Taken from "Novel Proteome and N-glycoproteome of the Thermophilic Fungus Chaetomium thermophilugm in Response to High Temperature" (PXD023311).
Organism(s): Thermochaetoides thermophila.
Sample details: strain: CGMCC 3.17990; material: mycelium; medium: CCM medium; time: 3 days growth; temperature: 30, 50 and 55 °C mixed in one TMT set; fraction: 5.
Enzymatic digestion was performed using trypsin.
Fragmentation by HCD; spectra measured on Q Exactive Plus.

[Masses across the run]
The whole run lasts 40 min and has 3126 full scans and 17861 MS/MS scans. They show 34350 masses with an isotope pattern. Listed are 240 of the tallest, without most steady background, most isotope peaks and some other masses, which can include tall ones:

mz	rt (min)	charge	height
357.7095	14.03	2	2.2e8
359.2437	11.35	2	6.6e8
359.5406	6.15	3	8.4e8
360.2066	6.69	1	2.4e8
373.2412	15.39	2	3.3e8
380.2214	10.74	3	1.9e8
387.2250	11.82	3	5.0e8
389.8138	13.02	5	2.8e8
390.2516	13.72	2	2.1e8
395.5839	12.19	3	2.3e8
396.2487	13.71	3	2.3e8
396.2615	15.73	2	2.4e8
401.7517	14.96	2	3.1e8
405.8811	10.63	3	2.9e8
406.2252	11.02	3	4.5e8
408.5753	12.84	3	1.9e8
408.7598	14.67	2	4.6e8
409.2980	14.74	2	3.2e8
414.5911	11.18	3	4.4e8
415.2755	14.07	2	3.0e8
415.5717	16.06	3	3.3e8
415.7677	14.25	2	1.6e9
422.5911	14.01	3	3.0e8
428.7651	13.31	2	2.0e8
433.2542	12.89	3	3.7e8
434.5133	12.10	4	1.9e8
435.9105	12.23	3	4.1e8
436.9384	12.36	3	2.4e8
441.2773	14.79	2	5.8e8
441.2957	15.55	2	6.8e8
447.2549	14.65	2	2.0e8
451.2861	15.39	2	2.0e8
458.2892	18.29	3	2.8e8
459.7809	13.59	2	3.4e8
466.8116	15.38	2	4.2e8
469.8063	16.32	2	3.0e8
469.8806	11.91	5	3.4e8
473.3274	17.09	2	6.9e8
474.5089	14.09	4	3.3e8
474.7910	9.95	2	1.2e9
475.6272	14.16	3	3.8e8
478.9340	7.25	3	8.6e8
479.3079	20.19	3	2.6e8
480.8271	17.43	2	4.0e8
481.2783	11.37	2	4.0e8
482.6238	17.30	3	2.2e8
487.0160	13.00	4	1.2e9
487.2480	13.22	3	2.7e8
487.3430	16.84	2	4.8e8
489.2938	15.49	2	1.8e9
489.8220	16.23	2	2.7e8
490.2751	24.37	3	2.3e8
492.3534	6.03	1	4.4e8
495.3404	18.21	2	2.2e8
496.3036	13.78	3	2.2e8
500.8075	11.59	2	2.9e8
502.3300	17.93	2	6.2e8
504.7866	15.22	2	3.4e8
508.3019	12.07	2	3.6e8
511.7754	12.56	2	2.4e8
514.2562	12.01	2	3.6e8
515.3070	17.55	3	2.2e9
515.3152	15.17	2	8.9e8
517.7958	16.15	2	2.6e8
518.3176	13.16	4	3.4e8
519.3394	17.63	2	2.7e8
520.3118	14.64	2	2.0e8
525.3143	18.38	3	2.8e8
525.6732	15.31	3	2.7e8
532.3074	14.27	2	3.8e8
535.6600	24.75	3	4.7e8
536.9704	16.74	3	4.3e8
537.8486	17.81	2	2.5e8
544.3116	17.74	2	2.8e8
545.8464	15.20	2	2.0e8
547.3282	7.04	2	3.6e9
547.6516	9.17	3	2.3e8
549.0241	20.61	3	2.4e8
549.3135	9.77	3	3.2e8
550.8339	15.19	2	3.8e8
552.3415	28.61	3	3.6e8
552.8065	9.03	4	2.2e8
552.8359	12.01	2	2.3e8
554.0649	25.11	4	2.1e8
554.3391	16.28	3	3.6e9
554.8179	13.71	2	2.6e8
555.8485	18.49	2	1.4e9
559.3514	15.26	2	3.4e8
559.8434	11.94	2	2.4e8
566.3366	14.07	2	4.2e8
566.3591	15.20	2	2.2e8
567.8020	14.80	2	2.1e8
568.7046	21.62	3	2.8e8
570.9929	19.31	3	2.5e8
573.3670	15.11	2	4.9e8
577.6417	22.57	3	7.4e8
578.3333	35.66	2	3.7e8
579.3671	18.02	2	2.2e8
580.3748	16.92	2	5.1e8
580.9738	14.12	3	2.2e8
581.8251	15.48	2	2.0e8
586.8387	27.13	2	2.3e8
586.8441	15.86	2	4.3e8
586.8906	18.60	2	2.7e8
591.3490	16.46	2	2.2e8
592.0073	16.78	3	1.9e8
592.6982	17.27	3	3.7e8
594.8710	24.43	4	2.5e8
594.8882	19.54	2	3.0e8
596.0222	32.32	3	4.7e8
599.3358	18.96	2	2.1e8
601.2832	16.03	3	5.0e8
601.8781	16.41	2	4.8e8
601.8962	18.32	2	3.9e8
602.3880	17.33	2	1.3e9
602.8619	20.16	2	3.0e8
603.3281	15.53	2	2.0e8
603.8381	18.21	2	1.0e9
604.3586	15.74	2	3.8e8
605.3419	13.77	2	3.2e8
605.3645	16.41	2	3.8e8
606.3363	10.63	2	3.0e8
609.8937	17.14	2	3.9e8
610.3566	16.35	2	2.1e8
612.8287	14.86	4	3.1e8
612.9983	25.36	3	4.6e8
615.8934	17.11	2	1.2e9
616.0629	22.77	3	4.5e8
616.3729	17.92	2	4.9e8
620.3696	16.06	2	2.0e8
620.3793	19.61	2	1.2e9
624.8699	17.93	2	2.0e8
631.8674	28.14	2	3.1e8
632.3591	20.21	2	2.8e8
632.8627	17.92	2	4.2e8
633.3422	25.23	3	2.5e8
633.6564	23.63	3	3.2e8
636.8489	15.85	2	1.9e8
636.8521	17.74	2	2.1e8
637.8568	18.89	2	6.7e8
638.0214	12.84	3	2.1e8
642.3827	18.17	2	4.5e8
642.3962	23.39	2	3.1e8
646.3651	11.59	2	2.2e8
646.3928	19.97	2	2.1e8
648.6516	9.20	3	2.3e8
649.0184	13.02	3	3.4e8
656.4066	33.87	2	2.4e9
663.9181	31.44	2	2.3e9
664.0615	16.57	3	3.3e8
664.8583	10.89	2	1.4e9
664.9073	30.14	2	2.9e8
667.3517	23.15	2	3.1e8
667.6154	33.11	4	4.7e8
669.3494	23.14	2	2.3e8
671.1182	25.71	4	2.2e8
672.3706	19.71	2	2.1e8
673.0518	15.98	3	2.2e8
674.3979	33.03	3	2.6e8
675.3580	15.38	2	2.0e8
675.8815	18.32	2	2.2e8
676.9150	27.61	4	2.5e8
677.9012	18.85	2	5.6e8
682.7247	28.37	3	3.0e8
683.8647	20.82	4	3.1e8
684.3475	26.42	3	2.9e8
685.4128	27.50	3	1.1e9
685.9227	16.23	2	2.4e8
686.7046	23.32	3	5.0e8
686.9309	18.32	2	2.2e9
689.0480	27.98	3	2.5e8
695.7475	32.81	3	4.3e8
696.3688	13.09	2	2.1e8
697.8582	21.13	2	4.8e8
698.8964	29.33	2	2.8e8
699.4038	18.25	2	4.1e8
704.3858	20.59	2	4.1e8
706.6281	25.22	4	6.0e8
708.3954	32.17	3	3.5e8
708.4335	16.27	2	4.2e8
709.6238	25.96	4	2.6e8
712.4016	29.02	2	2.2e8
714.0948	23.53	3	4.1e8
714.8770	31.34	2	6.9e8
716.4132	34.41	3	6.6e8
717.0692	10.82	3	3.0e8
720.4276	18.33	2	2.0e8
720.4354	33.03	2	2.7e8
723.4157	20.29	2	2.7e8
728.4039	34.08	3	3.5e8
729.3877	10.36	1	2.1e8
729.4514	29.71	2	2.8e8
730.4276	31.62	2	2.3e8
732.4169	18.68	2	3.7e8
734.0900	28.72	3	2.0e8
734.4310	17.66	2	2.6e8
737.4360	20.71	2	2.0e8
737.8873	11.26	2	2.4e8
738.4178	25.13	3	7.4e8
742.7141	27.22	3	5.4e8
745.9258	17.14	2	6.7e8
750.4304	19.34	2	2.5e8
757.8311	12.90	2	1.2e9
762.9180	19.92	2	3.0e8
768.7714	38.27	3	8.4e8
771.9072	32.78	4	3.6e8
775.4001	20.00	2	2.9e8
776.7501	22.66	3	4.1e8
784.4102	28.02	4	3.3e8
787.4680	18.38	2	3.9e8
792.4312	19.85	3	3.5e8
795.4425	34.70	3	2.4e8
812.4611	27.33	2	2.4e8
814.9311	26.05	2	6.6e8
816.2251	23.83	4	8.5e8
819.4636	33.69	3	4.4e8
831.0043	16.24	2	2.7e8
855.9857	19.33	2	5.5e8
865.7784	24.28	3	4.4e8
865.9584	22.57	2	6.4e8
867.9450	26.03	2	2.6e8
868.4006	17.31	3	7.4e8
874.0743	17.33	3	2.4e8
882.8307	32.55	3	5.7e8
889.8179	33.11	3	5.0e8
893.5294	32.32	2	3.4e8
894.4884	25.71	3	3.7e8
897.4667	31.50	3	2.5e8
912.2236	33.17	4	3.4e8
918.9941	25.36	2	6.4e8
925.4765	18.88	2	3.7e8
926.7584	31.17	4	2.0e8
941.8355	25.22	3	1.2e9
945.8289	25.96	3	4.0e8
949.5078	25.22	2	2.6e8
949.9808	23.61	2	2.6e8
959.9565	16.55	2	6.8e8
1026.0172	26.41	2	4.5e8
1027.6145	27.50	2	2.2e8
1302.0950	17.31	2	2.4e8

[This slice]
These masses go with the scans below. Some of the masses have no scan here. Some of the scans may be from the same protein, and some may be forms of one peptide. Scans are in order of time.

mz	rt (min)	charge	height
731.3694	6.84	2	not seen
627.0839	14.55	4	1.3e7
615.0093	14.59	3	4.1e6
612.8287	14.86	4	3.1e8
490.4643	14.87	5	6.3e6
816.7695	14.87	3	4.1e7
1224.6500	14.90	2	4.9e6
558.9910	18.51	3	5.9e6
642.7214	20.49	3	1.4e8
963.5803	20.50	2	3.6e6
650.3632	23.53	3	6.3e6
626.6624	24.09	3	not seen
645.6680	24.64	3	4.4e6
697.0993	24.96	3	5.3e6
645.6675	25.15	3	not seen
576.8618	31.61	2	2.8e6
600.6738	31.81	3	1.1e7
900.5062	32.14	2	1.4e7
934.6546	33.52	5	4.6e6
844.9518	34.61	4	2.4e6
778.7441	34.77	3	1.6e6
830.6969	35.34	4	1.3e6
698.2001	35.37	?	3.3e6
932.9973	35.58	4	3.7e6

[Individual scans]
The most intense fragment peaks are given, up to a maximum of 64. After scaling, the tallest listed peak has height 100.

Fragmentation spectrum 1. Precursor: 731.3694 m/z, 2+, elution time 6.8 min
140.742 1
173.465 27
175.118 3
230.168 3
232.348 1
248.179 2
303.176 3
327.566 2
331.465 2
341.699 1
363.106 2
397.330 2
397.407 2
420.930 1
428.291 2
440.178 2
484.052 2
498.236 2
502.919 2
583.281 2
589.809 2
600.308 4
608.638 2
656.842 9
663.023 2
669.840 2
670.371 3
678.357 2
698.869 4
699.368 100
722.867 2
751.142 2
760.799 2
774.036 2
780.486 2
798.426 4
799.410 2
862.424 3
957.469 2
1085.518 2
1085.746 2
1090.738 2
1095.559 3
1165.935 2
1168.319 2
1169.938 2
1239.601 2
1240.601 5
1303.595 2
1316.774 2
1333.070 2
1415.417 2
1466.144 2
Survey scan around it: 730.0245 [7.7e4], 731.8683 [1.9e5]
Top hit: (+229.16)-M(+15.99)QSAAQPAEAGR [85%]
Protein: Man(5)GlcNAc(2)-PP-dolichol translocation protein RFT1 (CTHT_0047350, G0S9V8, Chaetomium thermophilum)
Peak annotations:
175.118 → y1
303.176 → y3
600.308 → y6
799.410 → y8
957.469 → y10
862.424 → b6
583.281 → y6-17
670.371 → b5-64
798.426 → b6-64
1095.559 → b9-64
699.368 → precursor-64^2+
230.168 → whole tag

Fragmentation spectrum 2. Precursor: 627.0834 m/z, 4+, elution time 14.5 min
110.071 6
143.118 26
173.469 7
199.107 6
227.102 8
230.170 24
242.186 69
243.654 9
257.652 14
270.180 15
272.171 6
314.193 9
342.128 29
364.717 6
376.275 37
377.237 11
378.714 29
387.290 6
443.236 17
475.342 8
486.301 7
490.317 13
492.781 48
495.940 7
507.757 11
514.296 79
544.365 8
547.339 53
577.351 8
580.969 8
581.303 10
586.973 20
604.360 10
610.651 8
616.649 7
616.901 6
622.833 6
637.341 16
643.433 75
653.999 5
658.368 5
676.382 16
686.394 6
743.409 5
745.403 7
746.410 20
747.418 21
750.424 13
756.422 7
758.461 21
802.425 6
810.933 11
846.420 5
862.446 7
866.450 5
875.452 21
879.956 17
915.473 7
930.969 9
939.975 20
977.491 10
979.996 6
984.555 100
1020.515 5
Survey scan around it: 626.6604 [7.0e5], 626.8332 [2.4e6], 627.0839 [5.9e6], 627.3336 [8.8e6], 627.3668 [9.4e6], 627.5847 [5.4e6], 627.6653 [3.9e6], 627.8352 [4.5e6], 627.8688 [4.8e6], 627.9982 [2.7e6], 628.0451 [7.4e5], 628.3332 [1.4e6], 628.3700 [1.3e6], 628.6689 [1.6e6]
Top hit: (+229.16)-FHIEEEGK(+229.16)GTD(+57.02)AEGNK(+229.16) [45%]; or (+229.16)-FHIEEE(+57.02)GK(+229.16)GTDAEGNK(+229.16) [10%]
Protein: Phosphoglycerate kinase (CTHT_0037370, G0S7X8, Chaetomium thermophilum), if the peptide is right
Peak annotations under the best match:
376.275 → y1
490.317 → y2
547.339 → y3
676.382 → y4
747.418 → y5
1020.515 → y7
746.410 → y10^2+
810.933 → y11^2+
875.452 → y12^2+
939.975 → y13^2+
377.237 → b1
514.296 → b2
257.652 → b2^2+
314.193 → b3^2+
756.422 → b4
378.714 → b4^2+
443.236 → b5^2+
507.757 → b6^2+
743.409 → b9^2+
495.940 → b9^3+
879.956 → b11^2+
586.973 → b11^3+
915.473 → b12^2+
610.651 → b12^3+
979.996 → b13^2+
658.368 → y4-18
802.425 → y11-17^2+
866.450 → y12-18^2+
930.969 → y13-18^2+
486.301 → a2
622.833 → precursor-17^4+
110.071 → imm(H)
230.170 → whole tag

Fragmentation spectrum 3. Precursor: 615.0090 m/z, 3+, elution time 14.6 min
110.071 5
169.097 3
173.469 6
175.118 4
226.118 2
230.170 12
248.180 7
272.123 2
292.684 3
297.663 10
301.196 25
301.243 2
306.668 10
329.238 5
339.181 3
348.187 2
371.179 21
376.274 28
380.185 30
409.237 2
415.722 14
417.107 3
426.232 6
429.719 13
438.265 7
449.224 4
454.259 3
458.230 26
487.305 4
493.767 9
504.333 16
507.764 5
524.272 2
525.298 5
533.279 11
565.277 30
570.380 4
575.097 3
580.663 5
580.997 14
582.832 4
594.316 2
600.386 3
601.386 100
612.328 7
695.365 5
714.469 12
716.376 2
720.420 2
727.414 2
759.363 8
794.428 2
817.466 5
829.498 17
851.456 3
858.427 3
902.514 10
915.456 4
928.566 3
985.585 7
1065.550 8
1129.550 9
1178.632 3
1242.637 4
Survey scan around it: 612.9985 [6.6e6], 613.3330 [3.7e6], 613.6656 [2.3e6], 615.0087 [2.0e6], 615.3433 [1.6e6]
Top hit: (+229.16)-AHSSM(+15.99)VGVDLPQK(+229.16) [99%]
Protein: Phosphoglycerate kinase (CTHT_0037370, G0S7X8, Chaetomium thermophilum)
Peak annotations:
376.274 → y1
504.333 → y2
601.386 → y3
301.196 → y3^2+
714.469 → y4
829.498 → y5
928.566 → y6
985.585 → y7
438.265 → b2
525.298 → b3
612.328 → b4
306.668 → b4^2+
759.363 → b5
380.185 → b5^2+
858.427 → b6
429.719 → b6^2+
915.456 → b7
458.230 → b7^2+
507.764 → b8^2+
1129.550 → b9
565.277 → b9^2+
1242.637 → b10
487.305 → y2-17
292.684 → y3-17^2+
594.316 → b4-18
297.663 → b4-18^2+
695.365 → b5-64
371.179 → b5-18^2+
851.456 → b7-64
449.224 → b7-18^2+
1065.550 → b9-64
1178.632 → b10-64
226.118 → int(PQ)
272.123 → int(GVD)
110.071 → imm(H)
230.170 → whole tag

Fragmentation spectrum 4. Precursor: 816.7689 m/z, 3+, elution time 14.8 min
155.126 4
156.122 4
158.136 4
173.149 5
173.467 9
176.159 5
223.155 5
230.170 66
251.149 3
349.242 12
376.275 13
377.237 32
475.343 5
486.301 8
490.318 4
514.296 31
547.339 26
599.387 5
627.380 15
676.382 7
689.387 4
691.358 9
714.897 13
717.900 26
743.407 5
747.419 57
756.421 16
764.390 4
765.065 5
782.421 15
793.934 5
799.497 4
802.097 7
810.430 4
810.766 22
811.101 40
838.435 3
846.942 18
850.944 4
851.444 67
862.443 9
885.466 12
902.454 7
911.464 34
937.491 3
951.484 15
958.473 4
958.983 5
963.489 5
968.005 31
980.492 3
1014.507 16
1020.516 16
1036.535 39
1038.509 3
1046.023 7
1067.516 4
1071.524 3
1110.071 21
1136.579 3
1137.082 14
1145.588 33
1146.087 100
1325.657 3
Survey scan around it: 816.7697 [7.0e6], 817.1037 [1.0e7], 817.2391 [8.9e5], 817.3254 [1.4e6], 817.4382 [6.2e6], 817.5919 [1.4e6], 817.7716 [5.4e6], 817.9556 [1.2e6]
Top hit: (+229.16)-FHIEEEGK(+229.16)GTDAEGNK(+229.16) [99%]
Protein: Phosphoglycerate kinase (CTHT_0037370, G0S7X8, Chaetomium thermophilum)
Peak annotations:
376.275 → y1
490.318 → y2
547.339 → y3
676.382 → y4
747.419 → y5
862.443 → y6
963.489 → y7
1020.516 → y8
689.387 → y9^2+
717.900 → y10^2+
782.421 → y11^2+
846.942 → y12^2+
911.464 → y13^2+
968.005 → y14^2+
1036.535 → y15^2+
691.358 → y15^3+
377.237 → b1
514.296 → b2
627.380 → b3
756.421 → b4
885.466 → b5
1014.507 → b6
1071.524 → b7
714.897 → b8^2+
743.407 → b9^2+
793.934 → b10^2+
851.444 → b11^2+
951.484 → b13^2+
838.435 → y12-17^2+
902.454 → y13-18^2+
349.242 → a1
486.301 → a2
599.387 → a3
810.766 → precursor-18^3+
811.101 → precursor-17^3+
223.155 → int(HI-28)
251.149 → int(HI)
230.170 → whole tag

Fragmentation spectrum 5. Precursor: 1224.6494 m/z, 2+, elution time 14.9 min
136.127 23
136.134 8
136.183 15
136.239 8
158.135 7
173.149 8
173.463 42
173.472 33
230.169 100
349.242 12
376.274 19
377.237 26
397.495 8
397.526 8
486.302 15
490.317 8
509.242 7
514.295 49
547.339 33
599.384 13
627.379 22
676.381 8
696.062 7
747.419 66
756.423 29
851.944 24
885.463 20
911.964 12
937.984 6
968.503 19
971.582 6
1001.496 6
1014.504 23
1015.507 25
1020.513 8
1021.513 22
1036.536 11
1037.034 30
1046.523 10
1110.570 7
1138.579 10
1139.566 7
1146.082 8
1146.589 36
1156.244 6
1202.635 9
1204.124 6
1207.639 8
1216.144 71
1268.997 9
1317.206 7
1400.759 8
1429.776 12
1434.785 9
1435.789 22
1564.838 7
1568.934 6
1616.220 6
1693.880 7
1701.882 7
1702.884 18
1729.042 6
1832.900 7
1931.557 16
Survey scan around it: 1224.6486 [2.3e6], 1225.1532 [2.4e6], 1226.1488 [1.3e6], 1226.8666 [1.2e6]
The same neutral mass as scan 4, at another charge and at about the same time. Recurring here: scan 4's b6, y1, y2, y3, y4, y5, y8 and y15^2+.
Top hit: (+229.16)-FHIEEEGK(+229.16)GTDAEGNK(+229.16) [99%]
Protein: Phosphoglycerate kinase (CTHT_0037370, G0S7X8, Chaetomium thermophilum)
Peak annotations:
376.274 → y1
490.317 → y2
547.339 → y3
676.381 → y4
747.419 → y5
1020.513 → y8
1434.785 → y10
1036.536 → y15^2+
377.237 → b1
514.295 → b2
627.379 → b3
756.423 → b4
885.463 → b5
1014.504 → b6
1701.882 → b11
349.242 → a1
486.302 → a2
599.384 → a3
1216.144 → precursor-17^2+
230.169 → whole tag
1015.507 → b6 iso1

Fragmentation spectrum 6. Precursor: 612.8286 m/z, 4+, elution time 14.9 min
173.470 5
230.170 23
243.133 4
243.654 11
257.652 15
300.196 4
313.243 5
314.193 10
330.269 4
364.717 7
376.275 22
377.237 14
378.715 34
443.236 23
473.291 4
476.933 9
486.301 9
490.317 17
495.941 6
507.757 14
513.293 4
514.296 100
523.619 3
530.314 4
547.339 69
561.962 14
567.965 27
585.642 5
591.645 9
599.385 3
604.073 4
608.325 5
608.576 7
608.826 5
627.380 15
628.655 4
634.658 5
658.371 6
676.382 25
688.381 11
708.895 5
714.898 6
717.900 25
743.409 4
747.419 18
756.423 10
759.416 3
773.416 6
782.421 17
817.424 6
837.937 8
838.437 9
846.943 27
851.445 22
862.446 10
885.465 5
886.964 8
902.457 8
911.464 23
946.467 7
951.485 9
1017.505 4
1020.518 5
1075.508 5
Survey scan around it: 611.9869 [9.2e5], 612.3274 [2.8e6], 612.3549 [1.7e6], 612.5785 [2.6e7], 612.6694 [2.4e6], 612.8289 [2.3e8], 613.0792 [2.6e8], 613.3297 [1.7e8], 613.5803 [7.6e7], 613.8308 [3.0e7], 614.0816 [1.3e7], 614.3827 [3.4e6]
Same neutral mass as scan 4, in a different charge state and at about the same time. The peaks in common include that scan's y4, y5, y6, y8, y10^2+, y11^2+, y12^2+ and y13^2+.
Top hit: (+229.16)-FHIEEEGK(+229.16)GTDAEGNK(+229.16) [99%]
Protein: Phosphoglycerate kinase (CTHT_0037370, G0S7X8, Chaetomium thermophilum)
Peak annotations:
376.275 → y1
490.317 → y2
547.339 → y3
676.382 → y4
747.419 → y5
862.446 → y6
1020.518 → y8
717.900 → y10^2+
782.421 → y11^2+
846.943 → y12^2+
911.464 → y13^2+
377.237 → b1
514.296 → b2
257.652 → b2^2+
627.380 → b3
314.193 → b3^2+
756.423 → b4
378.715 → b4^2+
885.465 → b5
443.236 → b5^2+
507.757 → b6^2+
714.898 → b8^2+
476.933 → b8^3+
743.409 → b9^2+
495.941 → b9^3+
851.445 → b11^2+
567.965 → b11^3+
886.964 → b12^2+
591.645 → b12^3+
951.485 → b13^2+
634.658 → b13^3+
473.291 → y2-17
530.314 → y3-17
658.371 → y4-18
946.467 → y7-17
708.895 → y10-18^2+
773.416 → y11-18^2+
837.937 → y12-18^2+
838.437 → y12-17^2+
902.457 → y13-18^2+
486.301 → a2
599.385 → a3
608.325 → precursor-18^4+
608.576 → precursor-17^4+
243.133 → int(IE)
230.170 → whole tag
608.826 → precursor-17^4+ iso1

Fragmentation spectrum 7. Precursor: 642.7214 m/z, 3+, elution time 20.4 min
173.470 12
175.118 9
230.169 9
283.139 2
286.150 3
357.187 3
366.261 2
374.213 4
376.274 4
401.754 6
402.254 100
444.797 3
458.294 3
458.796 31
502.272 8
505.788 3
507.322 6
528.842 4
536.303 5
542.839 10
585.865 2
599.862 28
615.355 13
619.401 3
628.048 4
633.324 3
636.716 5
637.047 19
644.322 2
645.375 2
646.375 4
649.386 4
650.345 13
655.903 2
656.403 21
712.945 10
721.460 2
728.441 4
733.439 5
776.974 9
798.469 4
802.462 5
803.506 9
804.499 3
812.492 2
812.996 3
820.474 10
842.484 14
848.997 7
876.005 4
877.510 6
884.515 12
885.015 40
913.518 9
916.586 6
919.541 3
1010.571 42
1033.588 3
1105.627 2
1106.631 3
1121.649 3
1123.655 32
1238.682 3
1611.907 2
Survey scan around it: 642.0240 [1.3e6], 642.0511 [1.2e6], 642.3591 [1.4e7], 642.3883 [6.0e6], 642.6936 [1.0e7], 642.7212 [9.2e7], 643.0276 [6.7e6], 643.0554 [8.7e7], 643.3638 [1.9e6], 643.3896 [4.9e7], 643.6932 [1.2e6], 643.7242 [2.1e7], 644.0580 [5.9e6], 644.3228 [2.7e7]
Top hit: (+229.16)-TK(+229.16)DLPANLLQAQR [99%]
Protein: 6-phosphogluconate dehydrogenase, decarboxylating (CTHT_0060270, G0SEZ8, Chaetomium thermophilum)
Peak annotations:
175.118 → y1
374.213 → y3
502.272 → y4
615.355 → y5
728.441 → y6
842.484 → y7
913.518 → y8
1010.571 → y9
505.788 → y9^2+
1123.655 → y10
1238.682 → y11
798.469 → y12^2+
803.506 → b3
402.254 → b3^2+
916.586 → b4
458.796 → b4^2+
507.322 → b5^2+
542.839 → b6^2+
599.862 → b7^2+
656.403 → b8^2+
712.945 → b9^2+
776.974 → b10^2+
812.492 → b11^2+
286.150 → y2-17
357.187 → y3-17
1106.631 → y10-17
636.716 → precursor-18^3+
637.047 → precursor-17^3+
283.139 → int(PAN)
230.169 → whole tag
812.996 → b11^2+ iso1

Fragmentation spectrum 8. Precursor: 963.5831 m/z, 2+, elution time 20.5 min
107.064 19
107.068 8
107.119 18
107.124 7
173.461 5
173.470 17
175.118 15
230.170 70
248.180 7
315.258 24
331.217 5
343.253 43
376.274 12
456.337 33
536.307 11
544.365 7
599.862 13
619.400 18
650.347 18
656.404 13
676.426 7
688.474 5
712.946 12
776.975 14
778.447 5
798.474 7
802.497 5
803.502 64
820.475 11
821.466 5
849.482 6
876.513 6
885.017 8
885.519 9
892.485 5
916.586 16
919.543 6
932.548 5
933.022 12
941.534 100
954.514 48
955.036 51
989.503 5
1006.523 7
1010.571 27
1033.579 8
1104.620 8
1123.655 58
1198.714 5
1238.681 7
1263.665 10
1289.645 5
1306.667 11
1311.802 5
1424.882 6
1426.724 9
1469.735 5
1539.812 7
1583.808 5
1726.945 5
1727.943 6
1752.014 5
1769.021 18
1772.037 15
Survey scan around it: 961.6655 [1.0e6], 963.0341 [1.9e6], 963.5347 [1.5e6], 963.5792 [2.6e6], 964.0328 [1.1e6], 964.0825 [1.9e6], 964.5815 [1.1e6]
Same neutral mass as scan 7, at another charge and at about the same time. Shared peaks include that scan's b8^2+, b9^2+, b10^2+, y1, y9, y10, y11 and y12^2+.
Top hit: (+229.16)-TK(+229.16)DLPANLLQAQR [99%]
Protein: 6-phosphogluconate dehydrogenase, decarboxylating (CTHT_0060270, G0SEZ8, Chaetomium thermophilum)
Peak annotations:
175.118 → y1
1010.571 → y9
1123.655 → y10
1238.681 → y11
798.474 → y12^2+
331.217 → b1
688.474 → b2
803.502 → b3
916.586 → b4
1198.714 → b7
599.862 → b7^2+
1311.802 → b8
656.404 → b8^2+
1424.882 → b9
712.946 → b9^2+
776.975 → b10^2+
230.170 → whole tag

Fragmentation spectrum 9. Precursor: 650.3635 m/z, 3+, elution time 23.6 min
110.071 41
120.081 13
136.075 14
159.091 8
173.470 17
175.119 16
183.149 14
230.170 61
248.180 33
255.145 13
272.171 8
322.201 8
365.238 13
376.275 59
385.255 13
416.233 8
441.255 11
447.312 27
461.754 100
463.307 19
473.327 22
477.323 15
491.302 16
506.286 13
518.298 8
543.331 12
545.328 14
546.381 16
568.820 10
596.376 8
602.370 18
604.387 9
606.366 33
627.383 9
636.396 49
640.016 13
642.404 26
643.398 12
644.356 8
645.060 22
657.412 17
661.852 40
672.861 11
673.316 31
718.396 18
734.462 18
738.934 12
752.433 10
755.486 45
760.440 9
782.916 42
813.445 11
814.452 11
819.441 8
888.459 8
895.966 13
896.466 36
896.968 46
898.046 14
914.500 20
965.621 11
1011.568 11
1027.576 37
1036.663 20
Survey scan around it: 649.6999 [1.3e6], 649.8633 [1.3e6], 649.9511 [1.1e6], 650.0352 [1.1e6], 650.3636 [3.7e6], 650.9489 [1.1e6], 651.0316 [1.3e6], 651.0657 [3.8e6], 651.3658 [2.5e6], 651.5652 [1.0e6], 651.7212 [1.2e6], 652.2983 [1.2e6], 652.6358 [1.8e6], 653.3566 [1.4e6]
Top hit: no peptide assigned

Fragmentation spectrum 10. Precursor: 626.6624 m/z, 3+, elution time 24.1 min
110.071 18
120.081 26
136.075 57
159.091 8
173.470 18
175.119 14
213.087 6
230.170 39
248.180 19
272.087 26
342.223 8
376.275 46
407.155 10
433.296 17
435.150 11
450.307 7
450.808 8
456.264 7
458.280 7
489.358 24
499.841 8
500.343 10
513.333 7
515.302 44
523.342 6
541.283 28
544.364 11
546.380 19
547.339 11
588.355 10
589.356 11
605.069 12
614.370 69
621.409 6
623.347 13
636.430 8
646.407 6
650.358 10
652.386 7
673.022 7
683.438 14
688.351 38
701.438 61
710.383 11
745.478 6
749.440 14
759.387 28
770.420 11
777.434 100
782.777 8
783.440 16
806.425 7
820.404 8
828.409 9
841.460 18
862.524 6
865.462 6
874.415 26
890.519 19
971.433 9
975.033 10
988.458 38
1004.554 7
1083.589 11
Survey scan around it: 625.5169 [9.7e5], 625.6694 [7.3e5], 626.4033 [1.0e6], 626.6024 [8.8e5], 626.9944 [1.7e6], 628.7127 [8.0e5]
Top hit: (+229.16)-LGDVYINDAFGTAHR [99%]
Protein: Phosphoglycerate kinase (CTHT_0037370, G0S7X8, Chaetomium thermophilum)
Peak annotations:
175.119 → y1
541.283 → y5
688.351 → y6
759.387 → y7
874.415 → y8
988.458 → y9
515.302 → b3
614.370 → b4
777.434 → b5
890.519 → b6
1004.554 → b7
971.433 → y9-17
749.440 → a5
862.524 → a6
110.071 → imm(H)
120.081 → imm(F)
136.075 → imm(Y)
230.170 → whole tag

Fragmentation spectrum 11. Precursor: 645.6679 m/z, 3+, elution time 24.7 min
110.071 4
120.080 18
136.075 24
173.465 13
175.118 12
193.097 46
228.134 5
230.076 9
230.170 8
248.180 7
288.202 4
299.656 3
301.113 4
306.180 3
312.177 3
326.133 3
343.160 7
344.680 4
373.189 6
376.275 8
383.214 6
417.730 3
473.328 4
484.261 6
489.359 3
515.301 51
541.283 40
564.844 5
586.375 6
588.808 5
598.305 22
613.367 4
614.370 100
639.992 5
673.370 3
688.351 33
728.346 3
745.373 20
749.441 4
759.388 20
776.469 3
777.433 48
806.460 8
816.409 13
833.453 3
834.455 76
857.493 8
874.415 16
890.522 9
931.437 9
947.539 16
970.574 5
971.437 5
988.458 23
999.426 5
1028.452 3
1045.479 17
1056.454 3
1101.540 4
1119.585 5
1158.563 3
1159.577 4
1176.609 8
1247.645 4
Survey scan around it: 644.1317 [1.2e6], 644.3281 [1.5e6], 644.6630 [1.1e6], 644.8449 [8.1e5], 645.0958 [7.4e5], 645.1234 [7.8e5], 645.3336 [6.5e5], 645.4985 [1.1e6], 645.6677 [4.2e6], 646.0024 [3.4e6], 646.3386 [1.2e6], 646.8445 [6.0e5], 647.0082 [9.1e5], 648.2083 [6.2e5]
Compared with scan 10, the neutral mass is about 57.02 Da heavier. Recurring here: that scan's b3, b4, b5, b6, y1, y5, y6 and y7. Shifted by that mass: scan 10's y8 to 931.437, y9 to 1045.479.
Top hit: (+229.16)-LGDVYIND(+57.02)AFGTAHR [50%]
Protein: Phosphoglycerate kinase (CTHT_0037370, G0S7X8, Chaetomium thermophilum), if the peptide is right
Peak annotations:
175.118 → y1
312.177 → y2
383.214 → y3
484.261 → y4
541.283 → y5
688.351 → y6
344.680 → y6^2+
759.388 → y7
931.437 → y8
1045.479 → y9
1158.563 → y10
515.301 → b3
614.370 → b4
777.433 → b5
890.522 → b6
1176.609 → b8
1247.645 → b9
1028.452 → y9-17
1159.577 → b8-17
586.375 → a4
749.441 → a5
639.992 → precursor-17^3+
228.134 → int(IN)
110.071 → imm(H)
120.080 → imm(F)
136.075 → imm(Y)
230.170 → whole tag

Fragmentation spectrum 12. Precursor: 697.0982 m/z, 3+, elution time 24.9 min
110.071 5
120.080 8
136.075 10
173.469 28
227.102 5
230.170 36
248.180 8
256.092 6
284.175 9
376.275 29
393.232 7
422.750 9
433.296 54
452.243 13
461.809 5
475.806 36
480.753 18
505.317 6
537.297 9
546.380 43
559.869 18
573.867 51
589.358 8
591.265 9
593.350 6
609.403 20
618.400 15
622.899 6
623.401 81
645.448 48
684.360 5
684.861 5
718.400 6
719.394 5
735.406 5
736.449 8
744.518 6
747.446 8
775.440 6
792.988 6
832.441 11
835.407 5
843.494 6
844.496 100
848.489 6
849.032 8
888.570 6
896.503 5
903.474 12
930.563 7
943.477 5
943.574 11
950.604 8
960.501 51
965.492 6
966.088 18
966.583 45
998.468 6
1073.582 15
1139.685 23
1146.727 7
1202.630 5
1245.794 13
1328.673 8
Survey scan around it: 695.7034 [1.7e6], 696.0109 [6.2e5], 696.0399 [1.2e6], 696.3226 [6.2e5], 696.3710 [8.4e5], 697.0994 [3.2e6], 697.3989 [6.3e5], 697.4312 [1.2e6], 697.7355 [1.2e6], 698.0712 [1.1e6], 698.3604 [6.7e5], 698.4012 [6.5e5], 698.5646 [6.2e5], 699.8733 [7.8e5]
Top hit: (+229.16)-YSLK(+229.16)PVVPELEK(+229.16) [99%]
Protein: Phosphoglycerate kinase (CTHT_0037370, G0S7X8, Chaetomium thermophilum)
Peak annotations:
376.275 → y1
505.317 → y2
618.400 → y3
747.446 → y4
844.496 → y5
422.750 → y5^2+
1139.685 → y8
849.032 → y11^2+
393.232 → b1
593.350 → b3
950.604 → b4
475.806 → b4^2+
1146.727 → b6
573.867 → b6^2+
1245.794 → b7
623.401 → b7^2+
736.449 → b9^2+
792.988 → b10^2+
227.102 → int(PE)
136.075 → imm(Y)
230.170 → whole tag
Probably co-isolated: (+229.16)-M(+15.99)IVENAGLEGSVVIGK(+229.16)/3 at m/z 697.40, with y2 433.296, y3 546.380, b3 589.358, y4 645.448, b4 718.400, y5 744.518, b5 832.441, y7 888.570, b6 903.474, b7 960.501, b8 1073.582, b9 1202.630

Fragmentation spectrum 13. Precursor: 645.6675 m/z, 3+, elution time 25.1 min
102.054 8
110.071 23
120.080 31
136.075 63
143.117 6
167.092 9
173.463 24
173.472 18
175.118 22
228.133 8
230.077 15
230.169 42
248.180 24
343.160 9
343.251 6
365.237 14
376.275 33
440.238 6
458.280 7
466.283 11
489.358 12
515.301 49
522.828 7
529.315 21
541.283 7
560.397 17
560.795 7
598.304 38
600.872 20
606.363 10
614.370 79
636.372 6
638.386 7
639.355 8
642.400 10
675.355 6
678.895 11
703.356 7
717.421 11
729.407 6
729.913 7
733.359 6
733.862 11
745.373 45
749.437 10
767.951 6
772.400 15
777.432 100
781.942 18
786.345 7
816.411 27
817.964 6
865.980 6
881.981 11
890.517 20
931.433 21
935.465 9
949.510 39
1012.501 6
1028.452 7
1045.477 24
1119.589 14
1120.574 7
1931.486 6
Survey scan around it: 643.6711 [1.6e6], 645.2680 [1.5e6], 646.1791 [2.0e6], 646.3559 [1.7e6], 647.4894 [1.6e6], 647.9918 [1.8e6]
Relative to scan 10, the neutral mass is about 57.02 Da heavier. The peaks in common include scan 10's b3, b4, b5, b6 and y1. Moved by the same mass: that scan's y5 to 598.304, y6 to 745.373, y7 to 816.411, y8 to 931.433, y9 to 1045.477.
Top hit: (+229.16)-LGDVYINDAFGTAH(+57.02)R [75%]
Protein: Phosphoglycerate kinase (CTHT_0037370, G0S7X8, Chaetomium thermophilum), if the peptide is right
Peak annotations:
175.118 → y1
440.238 → y3
541.283 → y4
598.304 → y5
745.373 → y6
816.411 → y7
931.433 → y8
1045.477 → y9
343.251 → b1
515.301 → b3
614.370 → b4
777.432 → b5
890.517 → b6
1119.589 → b8
1028.452 → y9-17
749.437 → a5
228.133 → int(IN)
230.077 → int(ND)
343.160 → int(IND)
110.071 → imm(H)
120.080 → imm(F)
136.075 → imm(Y)
230.169 → whole tag

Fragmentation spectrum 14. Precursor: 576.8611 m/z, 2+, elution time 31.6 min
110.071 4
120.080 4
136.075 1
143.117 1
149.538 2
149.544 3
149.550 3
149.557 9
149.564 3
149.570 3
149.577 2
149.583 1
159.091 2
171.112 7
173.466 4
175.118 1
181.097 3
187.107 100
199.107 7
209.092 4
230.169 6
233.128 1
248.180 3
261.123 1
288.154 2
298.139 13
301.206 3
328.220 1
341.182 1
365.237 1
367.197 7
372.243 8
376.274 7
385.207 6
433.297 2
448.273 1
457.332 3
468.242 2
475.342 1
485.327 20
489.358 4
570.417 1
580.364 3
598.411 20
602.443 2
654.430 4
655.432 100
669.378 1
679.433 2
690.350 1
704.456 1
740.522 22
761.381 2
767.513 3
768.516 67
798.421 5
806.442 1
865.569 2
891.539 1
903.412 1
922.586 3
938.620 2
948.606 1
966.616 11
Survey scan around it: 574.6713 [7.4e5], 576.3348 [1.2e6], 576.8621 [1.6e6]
Top hit: (+229.16)-AALLGIPTPA [99%]
Protein: 6-phosphogluconate dehydrogenase, decarboxylating (CTHT_0060270, G0SEZ8, Chaetomium thermophilum)
Peak annotations:
187.107 → y2
288.154 → y3
385.207 → y4
301.206 → b1
372.243 → b2
485.327 → b3
598.411 → b4
655.432 → b5
768.516 → b6
865.569 → b7
966.616 → b8
367.197 → y4-18
948.606 → b8-18
457.332 → a3
570.417 → a4
740.522 → a6
938.620 → a8
143.117 → int(LG-28)
171.112 → int(LG)
181.097 → int(PT-18)
199.107 → int(PT)
230.169 → whole tag

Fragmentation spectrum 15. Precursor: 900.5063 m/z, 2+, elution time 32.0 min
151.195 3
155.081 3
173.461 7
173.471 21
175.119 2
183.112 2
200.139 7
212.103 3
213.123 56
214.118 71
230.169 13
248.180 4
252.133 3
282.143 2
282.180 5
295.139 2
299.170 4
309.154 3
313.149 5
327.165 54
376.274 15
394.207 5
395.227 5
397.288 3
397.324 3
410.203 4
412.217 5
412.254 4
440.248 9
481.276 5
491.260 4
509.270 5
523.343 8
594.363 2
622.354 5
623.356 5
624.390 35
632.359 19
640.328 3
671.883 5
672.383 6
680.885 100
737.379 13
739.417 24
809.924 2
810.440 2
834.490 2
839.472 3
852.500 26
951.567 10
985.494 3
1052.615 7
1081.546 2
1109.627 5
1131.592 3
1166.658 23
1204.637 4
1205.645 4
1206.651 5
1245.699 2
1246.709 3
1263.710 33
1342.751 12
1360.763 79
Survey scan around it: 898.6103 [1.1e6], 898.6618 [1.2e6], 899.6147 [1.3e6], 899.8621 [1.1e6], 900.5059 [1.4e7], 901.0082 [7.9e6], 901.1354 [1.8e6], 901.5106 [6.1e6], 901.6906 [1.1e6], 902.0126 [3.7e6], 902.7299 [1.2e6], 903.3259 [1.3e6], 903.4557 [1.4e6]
Top hit: (+42.01)-AVNIPPGGTVIDTFK(+229.16) [99%]
Protein: Putative glycolipid transporter protein (CTHT_0030870, G0S465, Chaetomium thermophilum)
Peak annotations:
376.274 → y1
523.343 → y2
624.390 → y3
739.417 → y4
852.500 → y5
951.567 → y6
1052.615 → y7
1109.627 → y8
1166.658 → y9
1263.710 → y10
632.359 → y10^2+
1360.763 → y11
680.885 → y11^2+
213.123 → b2
327.165 → b3
440.248 → b4
834.490 → y5-18
1245.699 → y10-18
623.356 → y10-18^2+
1342.751 → y11-18
671.883 → y11-18^2+
309.154 → b3-18
299.170 → a3
412.254 → a4
155.081 → int(PG)
212.103 → int(PGG)
214.118 → int(VN)
252.133 → int(PPG)
313.149 → int(PGGT)
410.203 → int(PPGGT)
412.217 → int(PGGTV)
509.270 → int(PPGGTV)
230.169 → whole tag
672.383 → y11-18^2+ iso1
1246.709 → y10-18 iso1

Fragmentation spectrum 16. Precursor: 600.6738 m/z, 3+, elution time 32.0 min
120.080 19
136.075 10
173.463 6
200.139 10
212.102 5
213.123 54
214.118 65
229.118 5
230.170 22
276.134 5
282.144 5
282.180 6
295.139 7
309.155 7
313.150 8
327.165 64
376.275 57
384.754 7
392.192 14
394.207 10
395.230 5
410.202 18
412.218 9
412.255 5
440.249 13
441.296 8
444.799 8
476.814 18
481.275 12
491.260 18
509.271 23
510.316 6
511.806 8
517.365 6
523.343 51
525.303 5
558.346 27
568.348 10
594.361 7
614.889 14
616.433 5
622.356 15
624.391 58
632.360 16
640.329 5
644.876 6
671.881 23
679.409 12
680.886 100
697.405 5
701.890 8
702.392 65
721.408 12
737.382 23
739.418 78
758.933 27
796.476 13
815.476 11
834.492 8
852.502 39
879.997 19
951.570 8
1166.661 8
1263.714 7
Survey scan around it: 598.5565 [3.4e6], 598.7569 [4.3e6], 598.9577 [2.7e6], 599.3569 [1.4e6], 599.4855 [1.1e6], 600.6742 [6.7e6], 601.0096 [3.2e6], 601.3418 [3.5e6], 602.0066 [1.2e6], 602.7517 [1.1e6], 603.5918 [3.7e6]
The same neutral mass as scan 15, at another charge and at about the same time. Recurring here: scan 15's y3, y4, y5, y6, y9, y10, y10^2+ and y11^2+.
Top hit: (+42.01)-AVNIPPGGTVIDTFK(+229.16) [99%]
Protein: Putative glycolipid transporter protein (CTHT_0030870, G0S465, Chaetomium thermophilum)
Peak annotations:
376.275 → y1
523.343 → y2
624.391 → y3
739.418 → y4
852.502 → y5
951.570 → y6
1166.661 → y9
1263.714 → y10
632.360 → y10^2+
680.886 → y11^2+
213.123 → b2
327.165 → b3
440.249 → b4
721.408 → y4-18
834.492 → y5-18
671.881 → y11-18^2+
309.155 → b3-18
412.255 → a4
212.102 → int(PGG)
214.118 → int(VN)
229.118 → int(ID)
313.150 → int(PGGT)
410.202 → int(PPGGT)
412.218 → int(PGGTV)
509.271 → int(PPGGTV)
525.303 → int(PGGTVI)
120.080 → imm(F)
230.170 → whole tag

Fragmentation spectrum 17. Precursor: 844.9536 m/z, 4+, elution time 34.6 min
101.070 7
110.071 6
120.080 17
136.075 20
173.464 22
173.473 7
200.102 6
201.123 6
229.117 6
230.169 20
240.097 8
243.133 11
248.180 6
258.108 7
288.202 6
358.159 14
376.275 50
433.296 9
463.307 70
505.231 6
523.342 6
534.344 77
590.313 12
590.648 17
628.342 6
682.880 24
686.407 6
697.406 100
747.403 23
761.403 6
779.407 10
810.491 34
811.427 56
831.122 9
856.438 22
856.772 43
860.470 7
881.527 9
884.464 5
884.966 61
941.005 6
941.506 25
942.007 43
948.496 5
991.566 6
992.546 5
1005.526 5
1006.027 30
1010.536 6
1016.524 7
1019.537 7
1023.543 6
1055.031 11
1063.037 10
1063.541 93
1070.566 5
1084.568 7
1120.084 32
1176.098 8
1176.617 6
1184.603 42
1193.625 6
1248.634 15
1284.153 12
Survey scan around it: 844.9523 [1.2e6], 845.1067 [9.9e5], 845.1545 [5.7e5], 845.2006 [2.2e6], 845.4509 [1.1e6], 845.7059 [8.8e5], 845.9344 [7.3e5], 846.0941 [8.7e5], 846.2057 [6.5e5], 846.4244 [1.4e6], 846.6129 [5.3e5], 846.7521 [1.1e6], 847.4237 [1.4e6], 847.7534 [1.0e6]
Top hit: (+229.16)-ATTFEGNK(+229.16)E(+57.02)QFLEDLEQALYASK(+229.16) [25%]; or (+229.16)-ATTFE(+57.02)GNK(+229.16)EQFLEDLEQALYASK(+229.16) [20%]
Protein: 6-phosphogluconate dehydrogenase, decarboxylating (CTHT_0060270, G0SEZ8, Chaetomium thermophilum), if the peptide is right
Peak annotations under the best match:
376.275 → y1
463.307 → y2
534.344 → y3
697.406 → y4
810.491 → y5
881.527 → y6
779.407 → b5
747.403 → b9^2+
811.427 → b10^2+
884.966 → b11^2+
941.506 → b12^2+
1006.027 → b13^2+
1063.541 → b14^2+
1120.084 → b15^2+
1184.603 → b16^2+
1248.634 → b17^2+
1284.153 → b18^2+
991.566 → y7-18
761.403 → b5-18
1055.031 → b14-17^2+
1176.098 → b16-17^2+
200.102 → int(QA)
201.123 → int(DL-28)
229.117 → int(DL)
240.097 → int(EQ-18)
243.133 → int(LE)
258.108 → int(EQ)
358.159 → int(LED)
505.231 → int(FLED)
101.070 → imm(Q)
120.080 → imm(F)
136.075 → imm(Y)
230.169 → whole tag
942.007 → b12^2+ iso1

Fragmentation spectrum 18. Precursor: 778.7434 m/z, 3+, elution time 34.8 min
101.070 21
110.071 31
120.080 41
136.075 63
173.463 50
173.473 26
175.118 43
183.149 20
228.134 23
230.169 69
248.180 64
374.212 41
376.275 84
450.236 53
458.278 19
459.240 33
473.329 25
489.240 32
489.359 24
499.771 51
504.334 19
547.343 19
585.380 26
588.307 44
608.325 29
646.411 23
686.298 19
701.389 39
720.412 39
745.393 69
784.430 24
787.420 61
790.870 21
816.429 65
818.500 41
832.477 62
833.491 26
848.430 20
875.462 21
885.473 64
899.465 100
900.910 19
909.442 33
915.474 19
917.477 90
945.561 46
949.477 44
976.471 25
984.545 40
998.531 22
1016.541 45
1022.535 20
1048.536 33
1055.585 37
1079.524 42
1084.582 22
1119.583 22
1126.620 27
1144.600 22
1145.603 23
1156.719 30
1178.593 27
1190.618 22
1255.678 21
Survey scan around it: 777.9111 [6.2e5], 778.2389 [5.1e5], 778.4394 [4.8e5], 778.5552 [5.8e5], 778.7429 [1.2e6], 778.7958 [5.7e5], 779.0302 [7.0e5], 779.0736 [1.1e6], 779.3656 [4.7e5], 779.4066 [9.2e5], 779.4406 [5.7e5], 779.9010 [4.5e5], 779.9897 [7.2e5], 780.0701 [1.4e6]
Top hit: (+229.16)-LDATDATVQAAVTM(+15.99)LVDQAR [99%]
Protein: Clr5 domain-containing protein (CTHT_0000340, G0RXT7, Chaetomium thermophilum)
Peak annotations:
175.118 → y1
374.212 → y3
489.240 → y4
588.307 → y5
701.389 → y6
848.430 → y7
949.477 → y8
1048.536 → y9
1119.583 → y10
1190.618 → y11
458.278 → b2
745.393 → b5
816.429 → b6
917.477 → b7
1016.541 → b8
1144.600 → b9
784.430 → y7-64
885.473 → y8-64
984.545 → y9-64
1055.585 → y10-64
1126.620 → y11-64
899.465 → b7-18
998.531 → b8-18
101.070 → imm(Q)
230.169 → whole tag
1145.603 → b9 iso1

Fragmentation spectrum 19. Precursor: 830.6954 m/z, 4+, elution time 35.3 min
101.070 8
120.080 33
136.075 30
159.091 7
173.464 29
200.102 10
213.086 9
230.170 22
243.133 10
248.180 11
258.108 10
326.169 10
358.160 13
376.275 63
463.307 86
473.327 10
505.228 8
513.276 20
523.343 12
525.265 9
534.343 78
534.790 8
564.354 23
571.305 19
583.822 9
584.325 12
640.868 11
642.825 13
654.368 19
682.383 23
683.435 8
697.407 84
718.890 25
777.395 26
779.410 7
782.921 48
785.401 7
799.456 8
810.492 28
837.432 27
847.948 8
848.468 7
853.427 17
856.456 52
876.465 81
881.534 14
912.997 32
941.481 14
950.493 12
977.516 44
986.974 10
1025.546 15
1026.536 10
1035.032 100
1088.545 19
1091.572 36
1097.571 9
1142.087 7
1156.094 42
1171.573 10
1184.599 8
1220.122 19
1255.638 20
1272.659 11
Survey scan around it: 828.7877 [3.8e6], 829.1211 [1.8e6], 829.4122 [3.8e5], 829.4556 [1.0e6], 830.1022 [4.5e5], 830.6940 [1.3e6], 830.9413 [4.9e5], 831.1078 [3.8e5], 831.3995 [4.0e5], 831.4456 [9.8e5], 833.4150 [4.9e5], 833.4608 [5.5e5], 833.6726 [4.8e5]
Top hit: (+229.16)-ATTFEGNK(+229.16)EQFLEDLEQALYASK(+229.16) [99%]
Protein: 6-phosphogluconate dehydrogenase, decarboxylating (CTHT_0060270, G0SEZ8, Chaetomium thermophilum)
Peak annotations:
376.275 → y1
463.307 → y2
534.343 → y3
697.407 → y4
810.492 → y5
881.534 → y6
779.410 → b5
654.368 → b8^2+
718.890 → b9^2+
782.921 → b10^2+
856.456 → b11^2+
912.997 → b12^2+
977.516 → b13^2+
1035.032 → b14^2+
1091.572 → b15^2+
1156.094 → b16^2+
1220.122 → b17^2+
1255.638 → b18^2+
847.948 → b11-17^2+
200.102 → int(QA)
243.133 → int(LE)
258.108 → int(EQ)
358.160 → int(LED)
505.228 → int(FLED)
101.070 → imm(Q)
120.080 → imm(F)
136.075 → imm(Y)
230.170 → whole tag

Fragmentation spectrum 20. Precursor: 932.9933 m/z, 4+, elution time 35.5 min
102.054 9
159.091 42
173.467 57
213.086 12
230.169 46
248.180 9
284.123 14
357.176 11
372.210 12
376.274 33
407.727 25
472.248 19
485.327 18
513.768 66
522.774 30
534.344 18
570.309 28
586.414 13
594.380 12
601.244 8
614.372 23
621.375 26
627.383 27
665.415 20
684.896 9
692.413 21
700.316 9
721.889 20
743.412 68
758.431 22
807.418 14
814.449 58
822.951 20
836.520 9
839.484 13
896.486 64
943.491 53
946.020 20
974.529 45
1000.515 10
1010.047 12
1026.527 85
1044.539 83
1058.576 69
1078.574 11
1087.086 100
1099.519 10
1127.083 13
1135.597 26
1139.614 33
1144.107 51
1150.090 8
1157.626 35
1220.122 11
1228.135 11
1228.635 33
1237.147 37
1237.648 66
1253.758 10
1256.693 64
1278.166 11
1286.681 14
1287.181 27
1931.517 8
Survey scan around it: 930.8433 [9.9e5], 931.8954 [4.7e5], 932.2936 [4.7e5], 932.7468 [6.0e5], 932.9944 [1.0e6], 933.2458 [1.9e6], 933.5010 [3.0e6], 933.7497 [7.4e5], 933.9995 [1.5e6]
Top hit: (+229.16)-AAIEEAETIVWNGPAGVFEFD(+57.02)K(+229.16)FASGTK(+229.16) [60%]
Protein: Phosphoglycerate kinase (CTHT_0037370, G0S7X8, Chaetomium thermophilum), if the peptide is right
Peak annotations:
376.274 → y1
534.344 → y3
621.375 → y4
692.413 → y5
839.484 → y6
684.896 → y8^2+
758.431 → y9^2+
822.951 → y10^2+
896.486 → y11^2+
946.020 → y12^2+
974.529 → y13^2+
1010.047 → y14^2+
1058.576 → y15^2+
1087.086 → y16^2+
1144.107 → y17^2+
1237.147 → y18^2+
1286.681 → y19^2+
485.327 → b3
614.372 → b4
743.412 → b5
814.449 → b6
943.491 → b7
1044.539 → b8
1157.626 → b9
1256.693 → b10
1078.574 → y16-17^2+
1135.597 → y17-17^2+
1228.135 → y18-18^2+
1228.635 → y18-17^2+
1278.166 → y19-17^2+
1026.527 → b8-18
1139.614 → b9-18
102.054 → imm(E)
159.091 → imm(W)
230.169 → whole tag
1237.648 → y18^2+ iso1
1287.181 → y19^2+ iso1

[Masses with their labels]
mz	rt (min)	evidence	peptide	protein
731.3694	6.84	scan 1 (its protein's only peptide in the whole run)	(+229.16)-M(+15.99)QSAAQPAEAGR	Man(5)GlcNAc(2)-PP-dolichol translocation protein RFT1 (G0S9V8) (rests on one peptide)
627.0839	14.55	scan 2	(+229.16)-FHIEEEGK(+229.16)GTD(+57.02)AEGNK(+229.16) (only a guess)	Phosphoglycerate kinase (G0S7X8), if the peptide is right
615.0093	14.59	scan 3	(+229.16)-AHSSM(+15.99)VGVDLPQK(+229.16)	Phosphoglycerate kinase (G0S7X8)
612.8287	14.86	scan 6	(+229.16)-FHIEEEGK(+229.16)GTDAEGNK(+229.16)	Phosphoglycerate kinase (G0S7X8)
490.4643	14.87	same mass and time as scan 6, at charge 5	(+229.16)-FHIEEEGK(+229.16)GTDAEGNK(+229.16)	Phosphoglycerate kinase (G0S7X8)
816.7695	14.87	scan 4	(+229.16)-FHIEEEGK(+229.16)GTDAEGNK(+229.16)	Phosphoglycerate kinase (G0S7X8)
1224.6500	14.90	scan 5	(+229.16)-FHIEEEGK(+229.16)GTDAEGNK(+229.16)	Phosphoglycerate kinase (G0S7X8)
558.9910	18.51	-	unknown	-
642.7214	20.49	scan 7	(+229.16)-TK(+229.16)DLPANLLQAQR	6-phosphogluconate dehydrogenase, decarboxylating (G0SEZ8)
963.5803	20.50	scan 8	(+229.16)-TK(+229.16)DLPANLLQAQR	6-phosphogluconate dehydrogenase, decarboxylating (G0SEZ8)
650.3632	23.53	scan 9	unknown	-
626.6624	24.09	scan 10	(+229.16)-LGDVYINDAFGTAHR	Phosphoglycerate kinase (G0S7X8)
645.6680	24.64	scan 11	(+229.16)-LGDVYIND(+57.02)AFGTAHR (uncertain)	Phosphoglycerate kinase (G0S7X8), if the peptide is right
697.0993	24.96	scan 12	(+229.16)-YSLK(+229.16)PVVPELEK(+229.16)	Phosphoglycerate kinase (G0S7X8)
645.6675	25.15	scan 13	(+229.16)-LGDVYINDAFGTAH(+57.02)R (uncertain)	Phosphoglycerate kinase (G0S7X8), if the peptide is right
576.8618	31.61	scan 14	(+229.16)-AALLGIPTPA	6-phosphogluconate dehydrogenase, decarboxylating (G0SEZ8)
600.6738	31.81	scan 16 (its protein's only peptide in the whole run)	(+42.01)-AVNIPPGGTVIDTFK(+229.16)	Putative glycolipid transporter protein (G0S465) (rests on one peptide)
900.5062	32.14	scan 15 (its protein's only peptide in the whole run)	(+42.01)-AVNIPPGGTVIDTFK(+229.16)	Putative glycolipid transporter protein (G0S465) (rests on one peptide)
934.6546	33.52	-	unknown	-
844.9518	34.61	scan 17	(+229.16)-ATTFEGNK(+229.16)E(+57.02)QFLEDLEQALYASK(+229.16) (only a guess)	6-phosphogluconate dehydrogenase, decarboxylating (G0SEZ8), if the peptide is right
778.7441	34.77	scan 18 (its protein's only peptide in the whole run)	(+229.16)-LDATDATVQAAVTM(+15.99)LVDQAR	Clr5 domain-containing protein (G0RXT7) (rests on one peptide)
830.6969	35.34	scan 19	(+229.16)-ATTFEGNK(+229.16)EQFLEDLEQALYASK(+229.16)	6-phosphogluconate dehydrogenase, decarboxylating (G0SEZ8)
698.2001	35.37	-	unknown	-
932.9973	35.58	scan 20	(+229.16)-AAIEEAETIVWNGPAGVFEFD(+57.02)K(+229.16)FASGTK(+229.16) (uncertain)	Phosphoglycerate kinase (G0S7X8), if the peptide is right

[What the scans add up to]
- Scans 3, 4, 5, 6, 10 and 12: 4 peptides of Phosphoglycerate kinase (CTHT_0037370, G0S7X8, Chaetomium thermophilum). These scans cover residues 76-87, 124-139 and 157-184 of its 418 residues. Scans 2, 11, 13 and 20 may belong here too.
- Scans 7, 8, 14 and 19: 3 peptides of 6-phosphogluconate dehydrogenase, decarboxylating (CTHT_0060270, G0SEZ8, Chaetomium thermophilum). These scans cover residues 347-369, 451-460 and 473-485 of its 528 residues. Scan 17 may belong here too.